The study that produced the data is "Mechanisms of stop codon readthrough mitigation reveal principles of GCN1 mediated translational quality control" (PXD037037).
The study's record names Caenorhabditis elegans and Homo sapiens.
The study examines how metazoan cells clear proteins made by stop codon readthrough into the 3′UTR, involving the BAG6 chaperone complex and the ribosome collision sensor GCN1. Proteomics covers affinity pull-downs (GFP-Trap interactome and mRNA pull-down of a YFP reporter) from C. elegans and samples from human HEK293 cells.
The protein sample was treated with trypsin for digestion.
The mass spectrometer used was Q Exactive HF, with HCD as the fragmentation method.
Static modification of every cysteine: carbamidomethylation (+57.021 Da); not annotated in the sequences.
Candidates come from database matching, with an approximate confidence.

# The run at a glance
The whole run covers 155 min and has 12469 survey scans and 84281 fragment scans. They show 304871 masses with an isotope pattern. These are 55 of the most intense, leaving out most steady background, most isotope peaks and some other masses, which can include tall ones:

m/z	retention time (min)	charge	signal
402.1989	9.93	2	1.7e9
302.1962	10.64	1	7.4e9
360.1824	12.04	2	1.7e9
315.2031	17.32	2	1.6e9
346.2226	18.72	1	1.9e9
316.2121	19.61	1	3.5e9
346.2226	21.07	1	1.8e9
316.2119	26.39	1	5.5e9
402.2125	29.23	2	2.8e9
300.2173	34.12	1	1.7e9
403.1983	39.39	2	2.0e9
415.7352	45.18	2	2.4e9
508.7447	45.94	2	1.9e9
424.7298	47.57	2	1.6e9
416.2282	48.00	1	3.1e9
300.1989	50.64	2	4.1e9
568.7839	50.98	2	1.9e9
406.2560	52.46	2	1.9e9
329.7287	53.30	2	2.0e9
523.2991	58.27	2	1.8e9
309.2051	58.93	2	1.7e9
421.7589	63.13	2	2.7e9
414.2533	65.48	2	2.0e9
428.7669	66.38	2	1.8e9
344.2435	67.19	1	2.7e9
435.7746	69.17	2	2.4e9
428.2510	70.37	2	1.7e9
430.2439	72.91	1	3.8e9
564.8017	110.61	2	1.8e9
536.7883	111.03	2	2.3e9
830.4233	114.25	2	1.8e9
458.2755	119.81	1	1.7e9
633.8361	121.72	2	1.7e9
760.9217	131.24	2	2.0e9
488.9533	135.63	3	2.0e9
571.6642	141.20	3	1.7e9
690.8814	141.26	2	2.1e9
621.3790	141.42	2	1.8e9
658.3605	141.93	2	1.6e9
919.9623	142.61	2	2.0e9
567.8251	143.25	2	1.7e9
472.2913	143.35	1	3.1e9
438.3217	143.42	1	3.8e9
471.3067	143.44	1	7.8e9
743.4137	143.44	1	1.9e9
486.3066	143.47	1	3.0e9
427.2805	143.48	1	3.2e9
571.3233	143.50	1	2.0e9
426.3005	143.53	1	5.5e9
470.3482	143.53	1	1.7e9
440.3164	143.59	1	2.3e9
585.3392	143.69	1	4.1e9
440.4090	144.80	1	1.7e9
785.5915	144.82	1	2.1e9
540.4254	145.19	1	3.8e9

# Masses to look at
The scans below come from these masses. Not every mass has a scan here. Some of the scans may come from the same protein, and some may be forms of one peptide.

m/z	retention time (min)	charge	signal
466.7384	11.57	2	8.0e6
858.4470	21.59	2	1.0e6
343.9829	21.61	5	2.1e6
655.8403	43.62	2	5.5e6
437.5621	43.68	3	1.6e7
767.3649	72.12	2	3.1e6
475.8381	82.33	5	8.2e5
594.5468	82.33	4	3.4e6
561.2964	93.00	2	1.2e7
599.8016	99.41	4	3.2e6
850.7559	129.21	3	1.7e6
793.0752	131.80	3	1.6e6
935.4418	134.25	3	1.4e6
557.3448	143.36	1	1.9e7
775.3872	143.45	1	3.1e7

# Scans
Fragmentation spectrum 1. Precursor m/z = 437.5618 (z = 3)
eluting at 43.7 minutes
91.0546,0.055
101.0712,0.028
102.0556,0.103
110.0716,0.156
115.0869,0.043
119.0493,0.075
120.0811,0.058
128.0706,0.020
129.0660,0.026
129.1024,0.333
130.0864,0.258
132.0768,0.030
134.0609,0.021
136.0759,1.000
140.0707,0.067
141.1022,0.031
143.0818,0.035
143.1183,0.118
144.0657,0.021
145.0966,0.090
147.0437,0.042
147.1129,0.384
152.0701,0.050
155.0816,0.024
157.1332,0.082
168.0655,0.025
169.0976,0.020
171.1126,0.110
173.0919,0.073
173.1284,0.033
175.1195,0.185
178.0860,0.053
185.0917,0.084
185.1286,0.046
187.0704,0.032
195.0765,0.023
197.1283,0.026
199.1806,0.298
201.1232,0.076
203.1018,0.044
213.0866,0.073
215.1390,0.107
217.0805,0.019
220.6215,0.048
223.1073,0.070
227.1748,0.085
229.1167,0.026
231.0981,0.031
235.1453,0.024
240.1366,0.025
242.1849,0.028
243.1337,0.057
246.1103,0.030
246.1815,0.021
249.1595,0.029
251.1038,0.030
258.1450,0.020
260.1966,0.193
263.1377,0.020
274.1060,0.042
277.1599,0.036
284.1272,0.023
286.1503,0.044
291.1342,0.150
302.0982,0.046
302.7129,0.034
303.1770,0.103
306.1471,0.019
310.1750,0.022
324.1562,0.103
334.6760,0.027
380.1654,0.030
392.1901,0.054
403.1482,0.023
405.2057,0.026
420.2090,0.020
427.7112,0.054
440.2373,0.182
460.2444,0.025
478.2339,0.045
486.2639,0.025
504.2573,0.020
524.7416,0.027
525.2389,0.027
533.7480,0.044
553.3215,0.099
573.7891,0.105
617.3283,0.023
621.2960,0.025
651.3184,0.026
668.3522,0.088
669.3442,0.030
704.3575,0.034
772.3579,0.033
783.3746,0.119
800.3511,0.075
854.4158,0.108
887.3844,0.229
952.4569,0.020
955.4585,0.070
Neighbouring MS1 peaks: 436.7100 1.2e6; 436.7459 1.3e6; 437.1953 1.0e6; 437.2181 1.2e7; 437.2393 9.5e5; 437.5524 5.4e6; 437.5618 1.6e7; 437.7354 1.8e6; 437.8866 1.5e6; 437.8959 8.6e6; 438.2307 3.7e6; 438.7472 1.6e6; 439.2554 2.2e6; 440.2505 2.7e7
Explained peaks: 199.1806: a2, 175.1195: y1, 440.2373: y3, 110.0716: immonium H, 783.3746: y6, 854.4158: y7, 102.0556: immonium E, 303.1770: y2, 553.3215: y4, 668.3522: y5, 227.1748: b2, 955.4585: y8, 427.7112: y7++, 392.1901: y6++, 220.6215: y3++, 302.0982: internal ADD, 478.2339: y8++, 286.1503: y2-NH3, 533.7480: y9-H2O++, 277.1599: y4++, 101.0712: immonium Q, 334.6760: y5++, 651.3184: y5-NH3, 403.1482: internal TADD
Best match: ILETADDIHQR [99%]
From: Spectrin alpha chain (spc-1, Q21408)

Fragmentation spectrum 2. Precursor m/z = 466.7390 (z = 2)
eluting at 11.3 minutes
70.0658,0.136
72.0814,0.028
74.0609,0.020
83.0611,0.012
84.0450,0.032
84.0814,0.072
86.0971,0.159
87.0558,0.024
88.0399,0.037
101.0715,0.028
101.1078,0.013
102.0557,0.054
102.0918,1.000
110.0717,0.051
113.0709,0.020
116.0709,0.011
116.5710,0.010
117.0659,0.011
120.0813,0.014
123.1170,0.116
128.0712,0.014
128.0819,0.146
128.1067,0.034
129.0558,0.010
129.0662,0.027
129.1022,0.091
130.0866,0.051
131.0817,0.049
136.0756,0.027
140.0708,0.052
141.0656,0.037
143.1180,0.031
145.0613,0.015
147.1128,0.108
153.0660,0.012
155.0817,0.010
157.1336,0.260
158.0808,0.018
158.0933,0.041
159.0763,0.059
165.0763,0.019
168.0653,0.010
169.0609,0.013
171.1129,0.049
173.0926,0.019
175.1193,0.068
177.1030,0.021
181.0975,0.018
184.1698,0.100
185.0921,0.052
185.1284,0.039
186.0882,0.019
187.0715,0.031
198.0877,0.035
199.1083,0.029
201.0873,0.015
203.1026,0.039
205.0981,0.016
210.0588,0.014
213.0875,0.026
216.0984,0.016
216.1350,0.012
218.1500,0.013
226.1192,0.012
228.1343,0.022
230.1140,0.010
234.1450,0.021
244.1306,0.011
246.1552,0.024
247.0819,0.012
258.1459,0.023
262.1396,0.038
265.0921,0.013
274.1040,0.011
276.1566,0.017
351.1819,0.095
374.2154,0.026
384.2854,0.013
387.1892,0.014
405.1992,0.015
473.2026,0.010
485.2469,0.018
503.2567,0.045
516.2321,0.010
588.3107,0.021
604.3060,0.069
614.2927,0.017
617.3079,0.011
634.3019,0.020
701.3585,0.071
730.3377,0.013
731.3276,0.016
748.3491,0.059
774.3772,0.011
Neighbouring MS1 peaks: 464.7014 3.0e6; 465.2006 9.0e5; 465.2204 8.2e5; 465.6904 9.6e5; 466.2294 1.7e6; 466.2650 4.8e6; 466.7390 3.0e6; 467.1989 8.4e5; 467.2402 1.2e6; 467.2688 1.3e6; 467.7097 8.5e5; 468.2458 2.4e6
Explained peaks: 157.1336: a2, 86.0971: immonium L/I, 147.1128: y1, 129.1022: y1-H2O, 84.0814: immonium K-NH3, 748.3491: y6, 102.0557: immonium E, 130.0866: y1-NH3, 185.1284: b2, 84.0450: immonium E-H2O, 101.0715: immonium Q, 87.0558: immonium N, 258.1459: y2-H2O, 74.0609: immonium T, 634.3019: y5, 276.1566: y2, 731.3276: y6-NH3, 405.1992: y3, 387.1892: y3-H2O, 101.1078: immonium K, 730.3377: y6-H2O, 516.2321: y4-NH3
Best match: AINTQEEK [98%]
From: Spectrin alpha chain (spc-1, Q21408)

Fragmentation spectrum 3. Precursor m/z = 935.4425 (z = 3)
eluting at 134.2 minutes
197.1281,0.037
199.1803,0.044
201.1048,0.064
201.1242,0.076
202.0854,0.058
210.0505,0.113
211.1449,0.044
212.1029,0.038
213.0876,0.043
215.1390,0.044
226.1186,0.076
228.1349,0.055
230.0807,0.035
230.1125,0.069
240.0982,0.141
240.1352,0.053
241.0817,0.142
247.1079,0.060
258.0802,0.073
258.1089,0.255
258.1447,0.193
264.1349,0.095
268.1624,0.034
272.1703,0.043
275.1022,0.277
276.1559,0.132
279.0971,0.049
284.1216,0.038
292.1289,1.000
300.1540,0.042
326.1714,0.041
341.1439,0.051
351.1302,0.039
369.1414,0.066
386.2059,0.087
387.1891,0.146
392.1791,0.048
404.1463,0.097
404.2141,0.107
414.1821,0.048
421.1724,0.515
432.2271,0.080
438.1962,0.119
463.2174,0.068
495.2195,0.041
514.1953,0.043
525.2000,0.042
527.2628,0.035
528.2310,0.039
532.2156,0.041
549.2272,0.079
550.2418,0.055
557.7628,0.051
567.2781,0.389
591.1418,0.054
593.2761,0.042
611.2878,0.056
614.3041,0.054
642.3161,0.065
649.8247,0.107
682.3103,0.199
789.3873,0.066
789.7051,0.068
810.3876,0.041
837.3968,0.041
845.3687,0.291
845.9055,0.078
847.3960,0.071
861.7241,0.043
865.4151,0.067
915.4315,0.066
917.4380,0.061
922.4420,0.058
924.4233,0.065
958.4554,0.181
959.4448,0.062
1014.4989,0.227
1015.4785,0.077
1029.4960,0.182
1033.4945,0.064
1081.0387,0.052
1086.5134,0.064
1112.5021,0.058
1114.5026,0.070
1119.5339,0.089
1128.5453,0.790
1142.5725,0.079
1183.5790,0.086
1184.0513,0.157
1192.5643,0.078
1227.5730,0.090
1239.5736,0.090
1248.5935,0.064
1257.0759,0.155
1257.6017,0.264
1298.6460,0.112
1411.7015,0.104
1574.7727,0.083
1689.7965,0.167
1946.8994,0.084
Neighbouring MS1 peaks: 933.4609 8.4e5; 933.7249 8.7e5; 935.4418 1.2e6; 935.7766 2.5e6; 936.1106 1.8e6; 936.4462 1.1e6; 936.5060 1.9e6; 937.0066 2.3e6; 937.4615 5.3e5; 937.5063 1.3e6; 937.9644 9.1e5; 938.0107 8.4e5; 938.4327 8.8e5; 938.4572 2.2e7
Explained peaks: 292.1289: b2, 1128.5453: y19++, 421.1724: b3, 567.2781: y4, 845.3687: y6, 275.1022: b2-NH3, 258.1089: internal QE, 1014.4989: y17++, 682.3103: y5, 258.1447: y2-H2O, 1029.4960: y8, 958.4554: y7, 1184.0513: y20-NH3++, 387.1891: y3-NH3, 240.0982: internal QE-H2O, 276.1559: y2, 404.2141: y3, 404.1463: b3-NH3, 264.1349: a2, 1119.5339: b19++, 386.2059: y3-H2O, 1183.5790: y20-H2O++, 549.2272: b4, 1142.5725: y9, 1192.5643: y20++, 226.1186: internal QP, 1114.5026: b10-H2O, 230.1125: internal QE-CO, 463.2174: internal ALYD, 865.4151: y14++, 915.4315: b16-NH3++, 1248.5935: y21-NH3++, 279.0971: internal YD, 392.1791: internal LYD, 414.1821: y6-H2O++, 527.2628: internal PMGQL
Best match: YQEQPMGQLGRDCVLALYDYQEK [99%]
From: Spectrin alpha chain (spc-1, Q21408)

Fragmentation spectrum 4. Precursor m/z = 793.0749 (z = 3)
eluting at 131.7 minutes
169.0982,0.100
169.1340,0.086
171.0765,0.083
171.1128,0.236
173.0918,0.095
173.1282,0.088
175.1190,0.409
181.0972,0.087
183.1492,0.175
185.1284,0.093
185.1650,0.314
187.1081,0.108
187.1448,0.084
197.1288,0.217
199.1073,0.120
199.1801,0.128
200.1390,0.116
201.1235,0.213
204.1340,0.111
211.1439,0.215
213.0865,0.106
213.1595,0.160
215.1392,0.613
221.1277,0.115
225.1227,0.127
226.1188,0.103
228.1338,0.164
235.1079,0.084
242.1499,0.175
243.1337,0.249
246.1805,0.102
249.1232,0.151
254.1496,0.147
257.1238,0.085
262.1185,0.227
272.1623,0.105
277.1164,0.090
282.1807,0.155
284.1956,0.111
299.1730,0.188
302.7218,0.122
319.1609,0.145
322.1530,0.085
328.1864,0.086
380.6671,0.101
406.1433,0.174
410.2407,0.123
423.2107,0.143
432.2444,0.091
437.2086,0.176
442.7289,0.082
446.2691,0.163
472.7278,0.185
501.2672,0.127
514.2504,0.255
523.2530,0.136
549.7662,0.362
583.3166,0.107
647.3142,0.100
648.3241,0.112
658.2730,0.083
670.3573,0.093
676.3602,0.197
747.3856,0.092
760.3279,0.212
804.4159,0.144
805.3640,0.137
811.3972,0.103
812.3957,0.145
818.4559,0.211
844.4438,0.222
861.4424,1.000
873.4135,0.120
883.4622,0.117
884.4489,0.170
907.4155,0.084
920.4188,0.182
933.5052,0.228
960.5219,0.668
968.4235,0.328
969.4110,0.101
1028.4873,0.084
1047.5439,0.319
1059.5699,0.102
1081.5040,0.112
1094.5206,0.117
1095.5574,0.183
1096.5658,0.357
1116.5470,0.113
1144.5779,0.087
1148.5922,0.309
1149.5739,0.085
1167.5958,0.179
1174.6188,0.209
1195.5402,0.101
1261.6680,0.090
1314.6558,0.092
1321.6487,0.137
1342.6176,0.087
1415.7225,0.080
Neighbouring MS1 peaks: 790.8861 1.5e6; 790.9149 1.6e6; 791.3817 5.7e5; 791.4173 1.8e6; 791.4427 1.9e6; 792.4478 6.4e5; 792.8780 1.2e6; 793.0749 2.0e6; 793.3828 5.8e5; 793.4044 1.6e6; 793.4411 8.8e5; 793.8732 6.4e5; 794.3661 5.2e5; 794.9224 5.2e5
Explained peaks: 861.4424: y8, 960.5219: y9, 175.1190: y1, 1047.5439: y10, 1148.5922: y11, 760.3279: b6, 676.3602: y6, 242.1499: b2, 446.2691: y4, 254.1496: internal TAV-H2O, 804.4159: y7, 225.1227: b2-NH3, 873.4135: b7, 1116.5470: b10, 272.1623: internal TAV, 1261.6680: y12
Best match: LQEM[+15.9949]NQIATALTSVGQTETAVR [99%]
From: Spectrin alpha chain (spc-1, Q21408)

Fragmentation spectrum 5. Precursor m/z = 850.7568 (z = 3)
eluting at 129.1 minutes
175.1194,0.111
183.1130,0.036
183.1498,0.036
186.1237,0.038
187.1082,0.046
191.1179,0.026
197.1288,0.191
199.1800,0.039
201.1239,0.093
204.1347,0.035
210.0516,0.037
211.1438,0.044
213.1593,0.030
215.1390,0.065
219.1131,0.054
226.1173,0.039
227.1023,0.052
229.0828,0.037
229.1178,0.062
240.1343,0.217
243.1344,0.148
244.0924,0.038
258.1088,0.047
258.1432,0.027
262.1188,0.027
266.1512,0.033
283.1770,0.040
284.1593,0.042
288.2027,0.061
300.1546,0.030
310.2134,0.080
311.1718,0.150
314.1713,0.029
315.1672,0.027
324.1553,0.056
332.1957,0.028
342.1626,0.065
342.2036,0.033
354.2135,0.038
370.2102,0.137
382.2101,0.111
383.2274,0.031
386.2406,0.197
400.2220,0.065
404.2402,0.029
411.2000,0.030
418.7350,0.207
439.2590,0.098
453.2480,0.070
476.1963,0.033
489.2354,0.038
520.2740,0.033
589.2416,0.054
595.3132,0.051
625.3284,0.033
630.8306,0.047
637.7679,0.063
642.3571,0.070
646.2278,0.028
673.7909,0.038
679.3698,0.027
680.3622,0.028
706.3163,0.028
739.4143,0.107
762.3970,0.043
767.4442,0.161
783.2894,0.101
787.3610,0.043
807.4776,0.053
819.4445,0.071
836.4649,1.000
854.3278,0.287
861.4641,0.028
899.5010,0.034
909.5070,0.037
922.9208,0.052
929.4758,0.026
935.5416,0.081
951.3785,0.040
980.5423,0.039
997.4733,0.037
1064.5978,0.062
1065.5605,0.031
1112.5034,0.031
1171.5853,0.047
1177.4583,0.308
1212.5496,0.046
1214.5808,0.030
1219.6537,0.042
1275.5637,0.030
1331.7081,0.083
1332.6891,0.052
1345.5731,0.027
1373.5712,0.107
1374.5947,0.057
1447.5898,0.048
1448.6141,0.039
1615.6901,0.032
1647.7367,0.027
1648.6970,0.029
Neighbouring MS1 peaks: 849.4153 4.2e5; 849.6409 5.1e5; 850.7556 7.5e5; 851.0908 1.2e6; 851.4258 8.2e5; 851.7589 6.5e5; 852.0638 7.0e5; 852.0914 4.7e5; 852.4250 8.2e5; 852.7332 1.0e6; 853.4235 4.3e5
Explained peaks: 836.4649: y7, 1177.4583: b11, 854.3278: b8, 418.7350: y7++, 197.1288: internal PV, 243.1344: internal LE, 370.2102: y6++, 175.1194: y1, 739.4143: y6, 783.2894: b7, 201.1239: internal EV-CO, 935.5416: y8, 310.2134: internal PVL, 819.4445: y7-NH3, 642.3571: y5, 215.1390: internal LE-CO, 400.2220: y3-NH3, 637.7679: b12++, 229.1178: internal EV, 288.2027: y2, 324.1553: internal PPE, 589.2416: b11++, 227.1023: internal PE, 258.1088: internal QE, 951.3785: b9, 226.1173: internal PQ, 229.0828: b2, 342.2036: internal VLE, 476.1963: b9++, 625.3284: y5-NH3, 520.2740: internal PPEPV, 266.1512: internal APP, 213.1593: internal VL, 646.2278: b6
Best match: [+42.0106]-ADSNDTHAPPEPVLEVPPPQEIR [99%]
From: Spectrin alpha chain (spc-1, Q21408)

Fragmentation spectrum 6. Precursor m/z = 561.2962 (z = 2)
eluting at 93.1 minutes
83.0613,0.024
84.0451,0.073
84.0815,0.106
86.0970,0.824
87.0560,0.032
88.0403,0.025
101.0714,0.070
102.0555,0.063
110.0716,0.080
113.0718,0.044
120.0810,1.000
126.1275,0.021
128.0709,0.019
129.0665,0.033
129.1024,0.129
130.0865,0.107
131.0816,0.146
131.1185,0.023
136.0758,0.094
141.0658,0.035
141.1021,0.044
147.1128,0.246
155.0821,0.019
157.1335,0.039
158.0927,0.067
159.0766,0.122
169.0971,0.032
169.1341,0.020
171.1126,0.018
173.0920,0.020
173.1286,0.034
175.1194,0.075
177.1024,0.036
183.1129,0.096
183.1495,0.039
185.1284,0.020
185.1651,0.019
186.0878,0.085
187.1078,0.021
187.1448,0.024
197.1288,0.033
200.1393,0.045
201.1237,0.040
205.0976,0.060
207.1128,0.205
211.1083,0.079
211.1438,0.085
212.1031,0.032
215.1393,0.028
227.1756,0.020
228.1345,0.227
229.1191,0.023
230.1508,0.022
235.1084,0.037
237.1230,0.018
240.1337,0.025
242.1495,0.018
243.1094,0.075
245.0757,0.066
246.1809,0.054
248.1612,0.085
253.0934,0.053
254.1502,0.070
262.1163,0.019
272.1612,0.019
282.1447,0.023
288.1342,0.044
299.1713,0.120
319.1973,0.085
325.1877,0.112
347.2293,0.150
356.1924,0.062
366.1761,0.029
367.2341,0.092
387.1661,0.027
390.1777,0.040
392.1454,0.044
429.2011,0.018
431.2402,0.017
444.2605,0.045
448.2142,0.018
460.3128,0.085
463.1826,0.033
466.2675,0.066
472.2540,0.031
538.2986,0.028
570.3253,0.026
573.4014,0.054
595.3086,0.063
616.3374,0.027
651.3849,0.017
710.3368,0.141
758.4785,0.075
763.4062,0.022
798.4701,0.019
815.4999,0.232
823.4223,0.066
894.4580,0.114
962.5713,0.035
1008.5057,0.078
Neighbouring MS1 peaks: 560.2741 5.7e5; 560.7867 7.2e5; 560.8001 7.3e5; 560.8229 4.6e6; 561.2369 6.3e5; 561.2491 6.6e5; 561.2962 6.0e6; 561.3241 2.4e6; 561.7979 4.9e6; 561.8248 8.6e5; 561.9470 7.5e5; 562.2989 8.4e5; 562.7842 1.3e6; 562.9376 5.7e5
Explained peaks: 120.0810: immonium F, 86.0970: immonium L/I, 147.1128: y1, 228.1345: b2, 710.3368: y6, 129.1024: y1-H2O, 299.1713: b3, 894.4580: y8, 130.0865: y1-NH3, 84.0815: immonium K-NH3, 186.0878: internal NA, 319.1973: y3, 248.1612: y2, 211.1083: b2-NH3, 1008.5057: y9, 84.0451: immonium E-H2O, 158.0927: internal NA-CO, 245.0757: internal DE, 466.2675: y4, 823.4223: y7, 595.3086: y5, 102.0555: immonium E, 200.1393: a2, 392.1454: internal DEF, 201.1237: internal LD-CO, 157.1335: internal AL-CO, 463.1826: internal DEFA, 87.0560: immonium N, 88.0403: immonium D, 229.1191: internal LD, 282.1447: b3-NH3, 230.1508: y2-H2O, 173.0920: internal AT, 185.1284: internal AL, 155.0821: internal AT-H2O, 429.2011: internal ALDE
Best match: INALDEFATK [99%]
From: Spectrin alpha chain (spc-1, Q21408)

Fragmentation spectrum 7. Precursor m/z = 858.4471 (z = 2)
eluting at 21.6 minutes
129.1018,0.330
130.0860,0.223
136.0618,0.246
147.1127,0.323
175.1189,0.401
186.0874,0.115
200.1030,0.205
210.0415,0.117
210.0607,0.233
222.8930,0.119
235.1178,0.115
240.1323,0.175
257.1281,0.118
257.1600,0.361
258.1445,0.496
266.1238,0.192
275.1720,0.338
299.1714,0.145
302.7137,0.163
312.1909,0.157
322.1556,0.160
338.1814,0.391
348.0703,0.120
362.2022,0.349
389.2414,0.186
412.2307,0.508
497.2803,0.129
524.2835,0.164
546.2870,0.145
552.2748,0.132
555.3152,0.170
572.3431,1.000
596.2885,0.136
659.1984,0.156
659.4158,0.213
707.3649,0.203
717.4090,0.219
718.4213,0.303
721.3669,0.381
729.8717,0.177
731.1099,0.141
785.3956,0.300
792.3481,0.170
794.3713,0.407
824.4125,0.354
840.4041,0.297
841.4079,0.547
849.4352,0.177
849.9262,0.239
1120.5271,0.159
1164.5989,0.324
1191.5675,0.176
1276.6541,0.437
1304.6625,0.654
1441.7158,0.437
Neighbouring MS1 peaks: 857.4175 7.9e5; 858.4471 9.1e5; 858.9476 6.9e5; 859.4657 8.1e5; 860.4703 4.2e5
Explained peaks: 1304.6625: b12, 412.2307: y3, 258.1445: y2-NH3, 1441.7158: b13, 721.3669: b13++, 257.1600: y2-H2O, 275.1720: y2, 129.1018: y1-H2O, 1164.5989: y10, 147.1127: y1, 785.3956: b14++, 849.9262: prec-NH3++, 130.0860: y1-NH3, 849.4352: prec-H2O++, 1191.5675: b11, 524.2835: a5, 1120.5271: b10, 596.2885: b11++, 552.2748: b5
Best match: LAETHPDRAEAIHQK [90%]
From: Spectrin alpha chain (spc-1, Q21408)

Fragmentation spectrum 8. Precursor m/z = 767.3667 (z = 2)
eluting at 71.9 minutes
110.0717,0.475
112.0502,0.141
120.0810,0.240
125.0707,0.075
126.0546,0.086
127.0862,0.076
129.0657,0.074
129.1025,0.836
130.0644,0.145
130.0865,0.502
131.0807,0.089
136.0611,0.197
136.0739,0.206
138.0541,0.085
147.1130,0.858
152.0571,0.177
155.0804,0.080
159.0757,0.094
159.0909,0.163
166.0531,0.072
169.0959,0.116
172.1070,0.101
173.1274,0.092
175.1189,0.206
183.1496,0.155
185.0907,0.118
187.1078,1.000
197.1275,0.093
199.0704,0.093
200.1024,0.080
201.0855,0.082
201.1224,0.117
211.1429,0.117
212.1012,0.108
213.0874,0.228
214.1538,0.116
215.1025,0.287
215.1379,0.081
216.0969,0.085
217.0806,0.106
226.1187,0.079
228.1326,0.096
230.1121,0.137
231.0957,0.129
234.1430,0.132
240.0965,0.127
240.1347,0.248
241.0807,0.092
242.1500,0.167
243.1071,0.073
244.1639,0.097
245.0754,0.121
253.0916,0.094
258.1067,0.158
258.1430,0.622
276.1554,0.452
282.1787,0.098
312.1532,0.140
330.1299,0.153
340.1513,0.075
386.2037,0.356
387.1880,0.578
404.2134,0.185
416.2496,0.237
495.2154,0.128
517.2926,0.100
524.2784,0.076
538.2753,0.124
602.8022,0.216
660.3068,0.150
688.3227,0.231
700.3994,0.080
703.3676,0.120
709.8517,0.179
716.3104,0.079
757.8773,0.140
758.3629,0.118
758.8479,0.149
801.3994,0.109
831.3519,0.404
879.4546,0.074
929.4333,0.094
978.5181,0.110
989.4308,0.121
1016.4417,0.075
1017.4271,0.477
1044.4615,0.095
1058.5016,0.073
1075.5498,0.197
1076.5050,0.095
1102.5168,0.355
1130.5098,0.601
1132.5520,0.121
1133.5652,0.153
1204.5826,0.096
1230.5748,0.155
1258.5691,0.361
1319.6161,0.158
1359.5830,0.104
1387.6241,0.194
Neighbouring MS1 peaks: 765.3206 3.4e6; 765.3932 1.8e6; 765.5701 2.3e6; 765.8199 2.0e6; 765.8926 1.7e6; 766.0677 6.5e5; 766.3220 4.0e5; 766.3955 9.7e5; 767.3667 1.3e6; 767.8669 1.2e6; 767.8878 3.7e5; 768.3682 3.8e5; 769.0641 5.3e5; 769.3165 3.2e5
Explained peaks: 187.1078: a2, 147.1130: y1, 129.1025: y1-H2O, 258.1430: y2-H2O, 1130.5098: b9, 387.1880: y3-NH3, 130.0865: y1-NH3, 1017.4271: b8, 276.1554: y2, 831.3519: b7, 1258.5691: b10, 386.2037: y3-H2O, 1102.5168: a9, 215.1025: b2, 688.3227: a6, 213.0874: internal ET-H2O, 602.8022: y9++, 1075.5498: y8, 1387.6241: b11, 404.2134: y3, 709.8517: y11++, 242.1500: internal IQ, 159.0909: immonium W, 258.1067: internal QE, 1319.6161: y10, 1230.5748: a10, 330.1299: b3, 660.3068: y10++, 758.8479: prec-NH3++, 230.1121: internal QE-CO, 231.0957: internal ET, 240.0965: internal QE-H2O, 538.2753: y8++, 989.4308: a8, 245.0754: internal DE, 703.3676: y5, 758.3629: prec-H2O++, 214.1538: internal IQ-CO, 217.0806: internal DE-CO, 517.2926: y4, 1204.5826: y9, 716.3104: b6
Best match: DVDETRDWIQEK [99%]
From: Spectrin alpha chain (spc-1, Q21408)

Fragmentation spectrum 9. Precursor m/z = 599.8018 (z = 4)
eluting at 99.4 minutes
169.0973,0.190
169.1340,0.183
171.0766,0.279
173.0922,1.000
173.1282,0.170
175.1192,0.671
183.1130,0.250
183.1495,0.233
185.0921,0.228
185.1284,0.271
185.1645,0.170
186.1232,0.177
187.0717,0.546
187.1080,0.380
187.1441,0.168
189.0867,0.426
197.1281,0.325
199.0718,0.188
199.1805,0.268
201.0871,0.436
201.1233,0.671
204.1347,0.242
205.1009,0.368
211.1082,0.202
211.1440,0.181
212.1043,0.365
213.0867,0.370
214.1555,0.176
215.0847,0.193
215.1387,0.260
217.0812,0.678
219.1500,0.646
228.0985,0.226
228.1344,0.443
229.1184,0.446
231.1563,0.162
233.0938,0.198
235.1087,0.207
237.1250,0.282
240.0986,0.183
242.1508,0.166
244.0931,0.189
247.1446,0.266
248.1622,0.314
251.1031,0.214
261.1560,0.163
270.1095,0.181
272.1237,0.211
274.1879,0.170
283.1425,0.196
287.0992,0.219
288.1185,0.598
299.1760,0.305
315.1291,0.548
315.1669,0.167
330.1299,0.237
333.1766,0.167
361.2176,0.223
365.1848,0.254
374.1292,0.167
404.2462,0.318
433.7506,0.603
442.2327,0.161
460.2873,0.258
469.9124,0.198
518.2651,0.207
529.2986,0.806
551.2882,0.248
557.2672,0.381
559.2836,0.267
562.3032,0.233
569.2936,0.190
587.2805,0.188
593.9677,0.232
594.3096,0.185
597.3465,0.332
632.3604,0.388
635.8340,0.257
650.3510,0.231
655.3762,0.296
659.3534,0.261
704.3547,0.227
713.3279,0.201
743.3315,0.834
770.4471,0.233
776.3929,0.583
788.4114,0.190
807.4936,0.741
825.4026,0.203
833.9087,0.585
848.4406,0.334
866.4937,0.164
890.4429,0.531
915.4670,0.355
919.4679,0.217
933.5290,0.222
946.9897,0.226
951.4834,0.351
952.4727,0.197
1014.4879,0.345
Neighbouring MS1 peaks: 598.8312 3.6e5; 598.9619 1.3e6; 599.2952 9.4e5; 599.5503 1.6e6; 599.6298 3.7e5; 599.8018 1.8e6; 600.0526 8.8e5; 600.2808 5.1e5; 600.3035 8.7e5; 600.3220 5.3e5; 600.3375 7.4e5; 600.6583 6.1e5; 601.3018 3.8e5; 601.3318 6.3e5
Explained peaks: 175.1192: y1, 433.7506: y7++, 833.9087: y15++, 776.3929: y14++, 890.4429: y16++, 189.0867: b2, 171.0766: b2-H2O, 635.8340: y11++, 562.3032: y10++, 593.9677: y16+++, 228.0985: b3-H2O, 946.9897: y17++, 518.2651: y9-NH3++, 469.9124: y12+++, 866.4937: y7
Best match: STGEQIIDSGHFAADHIGDRLR with an M+1 precursor [90%]
From: Spectrin alpha chain (spc-1, Q21408)

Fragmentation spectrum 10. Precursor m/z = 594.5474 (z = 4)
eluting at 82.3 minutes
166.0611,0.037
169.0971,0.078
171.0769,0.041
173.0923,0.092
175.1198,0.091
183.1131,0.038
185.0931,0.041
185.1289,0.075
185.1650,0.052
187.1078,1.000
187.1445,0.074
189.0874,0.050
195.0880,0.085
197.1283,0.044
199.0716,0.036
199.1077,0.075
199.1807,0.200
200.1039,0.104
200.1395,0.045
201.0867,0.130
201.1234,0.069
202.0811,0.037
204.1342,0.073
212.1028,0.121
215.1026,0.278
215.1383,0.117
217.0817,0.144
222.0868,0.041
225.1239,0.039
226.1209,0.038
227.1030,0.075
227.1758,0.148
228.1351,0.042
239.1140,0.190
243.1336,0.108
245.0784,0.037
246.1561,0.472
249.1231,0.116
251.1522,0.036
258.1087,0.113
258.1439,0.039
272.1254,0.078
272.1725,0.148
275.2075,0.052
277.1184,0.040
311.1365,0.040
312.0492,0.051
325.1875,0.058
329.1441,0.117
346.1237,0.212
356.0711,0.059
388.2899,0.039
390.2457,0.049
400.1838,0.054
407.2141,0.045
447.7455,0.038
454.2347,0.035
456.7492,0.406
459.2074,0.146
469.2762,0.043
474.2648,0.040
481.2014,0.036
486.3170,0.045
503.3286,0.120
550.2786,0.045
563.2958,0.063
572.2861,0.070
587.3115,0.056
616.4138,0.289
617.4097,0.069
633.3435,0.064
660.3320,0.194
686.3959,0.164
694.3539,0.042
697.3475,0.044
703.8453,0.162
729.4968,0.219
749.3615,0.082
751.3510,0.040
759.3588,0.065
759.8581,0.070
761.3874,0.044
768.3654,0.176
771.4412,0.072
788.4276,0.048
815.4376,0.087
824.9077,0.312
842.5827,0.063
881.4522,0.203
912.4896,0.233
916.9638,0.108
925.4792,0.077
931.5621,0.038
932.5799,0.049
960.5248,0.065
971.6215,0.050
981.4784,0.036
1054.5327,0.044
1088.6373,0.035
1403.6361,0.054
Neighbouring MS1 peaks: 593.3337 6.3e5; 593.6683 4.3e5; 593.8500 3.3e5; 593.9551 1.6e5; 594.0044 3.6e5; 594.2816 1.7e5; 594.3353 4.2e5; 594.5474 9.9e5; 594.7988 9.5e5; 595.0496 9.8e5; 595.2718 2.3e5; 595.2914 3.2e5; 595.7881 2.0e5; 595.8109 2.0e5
Explained peaks: 187.1078: a2, 246.1561: y2, 824.9077: y14++, 215.1026: b2, 881.4522: y15++, 660.3320: y6, 768.3654: y13++, 703.8453: y12++, 329.1441: internal AGAE, 258.1087: internal GAE, 916.9638: y16++, 200.1039: internal AGA, 175.1198: y1, 272.1254: internal AEA, 925.4792: y8, 759.8581: y13-NH3++, 759.3588: y13-H2O++, 788.4276: y7, 550.2786: y14+++, 1054.5327: y9, 697.3475: y19+++, 228.1351: internal VAG, 474.2648: y4, 258.1439: a3, 981.4784: y17++, 454.2347: y8-H2O++
Best match: DVAGAEALLESHQEHKGEIDAR [99%]
From: Spectrin alpha chain (spc-1, Q21408)
Probably co-isolated: TDELIILSRK (2+), giving 217.0817: b2, 346.1237: b3, 390.2457: y3, 459.2074: b4, 503.3286: y4, 616.4138: y5, 729.4968: y6, 842.5827: y7, 971.6215: y8

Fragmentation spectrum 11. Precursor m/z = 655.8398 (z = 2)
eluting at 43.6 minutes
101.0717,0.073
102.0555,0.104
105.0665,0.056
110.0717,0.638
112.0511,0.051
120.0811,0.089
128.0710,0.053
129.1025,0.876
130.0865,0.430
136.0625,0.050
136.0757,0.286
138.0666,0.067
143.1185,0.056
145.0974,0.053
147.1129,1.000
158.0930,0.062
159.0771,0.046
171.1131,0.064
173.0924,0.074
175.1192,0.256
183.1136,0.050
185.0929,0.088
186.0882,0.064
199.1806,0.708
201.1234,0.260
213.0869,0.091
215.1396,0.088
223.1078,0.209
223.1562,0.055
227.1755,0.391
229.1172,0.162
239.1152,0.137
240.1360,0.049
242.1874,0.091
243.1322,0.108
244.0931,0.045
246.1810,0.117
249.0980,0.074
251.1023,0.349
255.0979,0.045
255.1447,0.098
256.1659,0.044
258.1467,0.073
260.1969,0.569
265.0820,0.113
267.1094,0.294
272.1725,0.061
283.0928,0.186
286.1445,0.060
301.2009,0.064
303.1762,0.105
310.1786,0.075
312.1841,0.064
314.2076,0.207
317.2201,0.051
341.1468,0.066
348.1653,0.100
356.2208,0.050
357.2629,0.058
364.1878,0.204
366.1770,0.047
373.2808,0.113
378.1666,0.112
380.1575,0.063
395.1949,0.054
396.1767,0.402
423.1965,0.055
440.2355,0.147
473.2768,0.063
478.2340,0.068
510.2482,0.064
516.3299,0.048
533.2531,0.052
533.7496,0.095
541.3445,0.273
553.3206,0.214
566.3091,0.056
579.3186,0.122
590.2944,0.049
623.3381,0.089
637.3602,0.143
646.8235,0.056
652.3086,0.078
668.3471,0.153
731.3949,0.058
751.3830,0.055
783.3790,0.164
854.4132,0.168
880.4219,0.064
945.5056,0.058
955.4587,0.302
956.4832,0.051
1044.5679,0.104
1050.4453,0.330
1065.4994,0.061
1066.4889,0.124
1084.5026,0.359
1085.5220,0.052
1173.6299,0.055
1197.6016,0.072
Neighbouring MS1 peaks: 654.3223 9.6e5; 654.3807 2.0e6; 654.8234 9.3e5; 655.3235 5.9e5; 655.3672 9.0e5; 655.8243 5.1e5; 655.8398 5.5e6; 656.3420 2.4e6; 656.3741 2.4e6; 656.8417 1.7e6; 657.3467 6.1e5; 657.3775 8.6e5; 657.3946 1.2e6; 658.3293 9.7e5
Same neutral mass as scan 1, at another charge and at about the same time. The peaks in common include scan 1's y2, y3, y4, y5, y6, y7, y8 and y8++.
Explained peaks: 199.1806: a2, 110.0717: immonium H, 227.1755: b2, 1084.5026: y9, 955.4587: y8, 175.1192: y1, 553.3206: y4, 854.4132: y7, 783.3790: y6, 668.3471: y5, 440.2355: y3, 1066.4889: y9-H2O, 303.1762: y2, 102.0555: immonium E, 533.7496: y9-H2O++, 101.0717: immonium Q, 478.2340: y8++, 158.0930: y1-NH3, 356.2208: b3, 590.2944: y10-H2O++, 366.1770: internal DIH
Best match: ILETADDIHQR [99%]
From: Spectrin alpha chain (spc-1, Q21408)

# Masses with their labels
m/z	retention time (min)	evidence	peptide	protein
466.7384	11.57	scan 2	AINTQEEK	spc-1
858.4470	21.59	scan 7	LAETHPDRAEAIHQK	spc-1
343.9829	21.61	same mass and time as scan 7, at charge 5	LAETHPDRAEAIHQK	spc-1
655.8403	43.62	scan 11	ILETADDIHQR	spc-1
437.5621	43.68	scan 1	ILETADDIHQR	spc-1
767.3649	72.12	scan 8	DVDETRDWIQEK	spc-1
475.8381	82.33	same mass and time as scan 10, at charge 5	DVAGAEALLESHQEHKGEIDAR	spc-1
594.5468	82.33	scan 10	DVAGAEALLESHQEHKGEIDAR	spc-1
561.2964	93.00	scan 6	INALDEFATK	spc-1
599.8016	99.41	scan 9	STGEQIIDSGHFAADHIGDRLR with an M+1 precursor	spc-1
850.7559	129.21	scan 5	[+42.0106]-ADSNDTHAPPEPVLEVPPPQEIR	spc-1
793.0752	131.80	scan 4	LQEM[+15.9949]NQIATALTSVGQTETAVR	spc-1
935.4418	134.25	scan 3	YQEQPMGQLGRDCVLALYDYQEK	spc-1
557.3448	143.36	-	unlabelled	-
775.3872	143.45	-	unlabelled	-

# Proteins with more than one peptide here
- Scans 1, 2, 3, 4, 5, 6, 7, 8, 9, 10 and 11: 10 peptides of Spectrin alpha chain (spc-1, Q21408). These scans cover residues 2-35, 338-352, 409-430, 540-549, 650-671, 975-997, 1146-1167, 1205-1216 and 1455-1462 of its 2432 residues.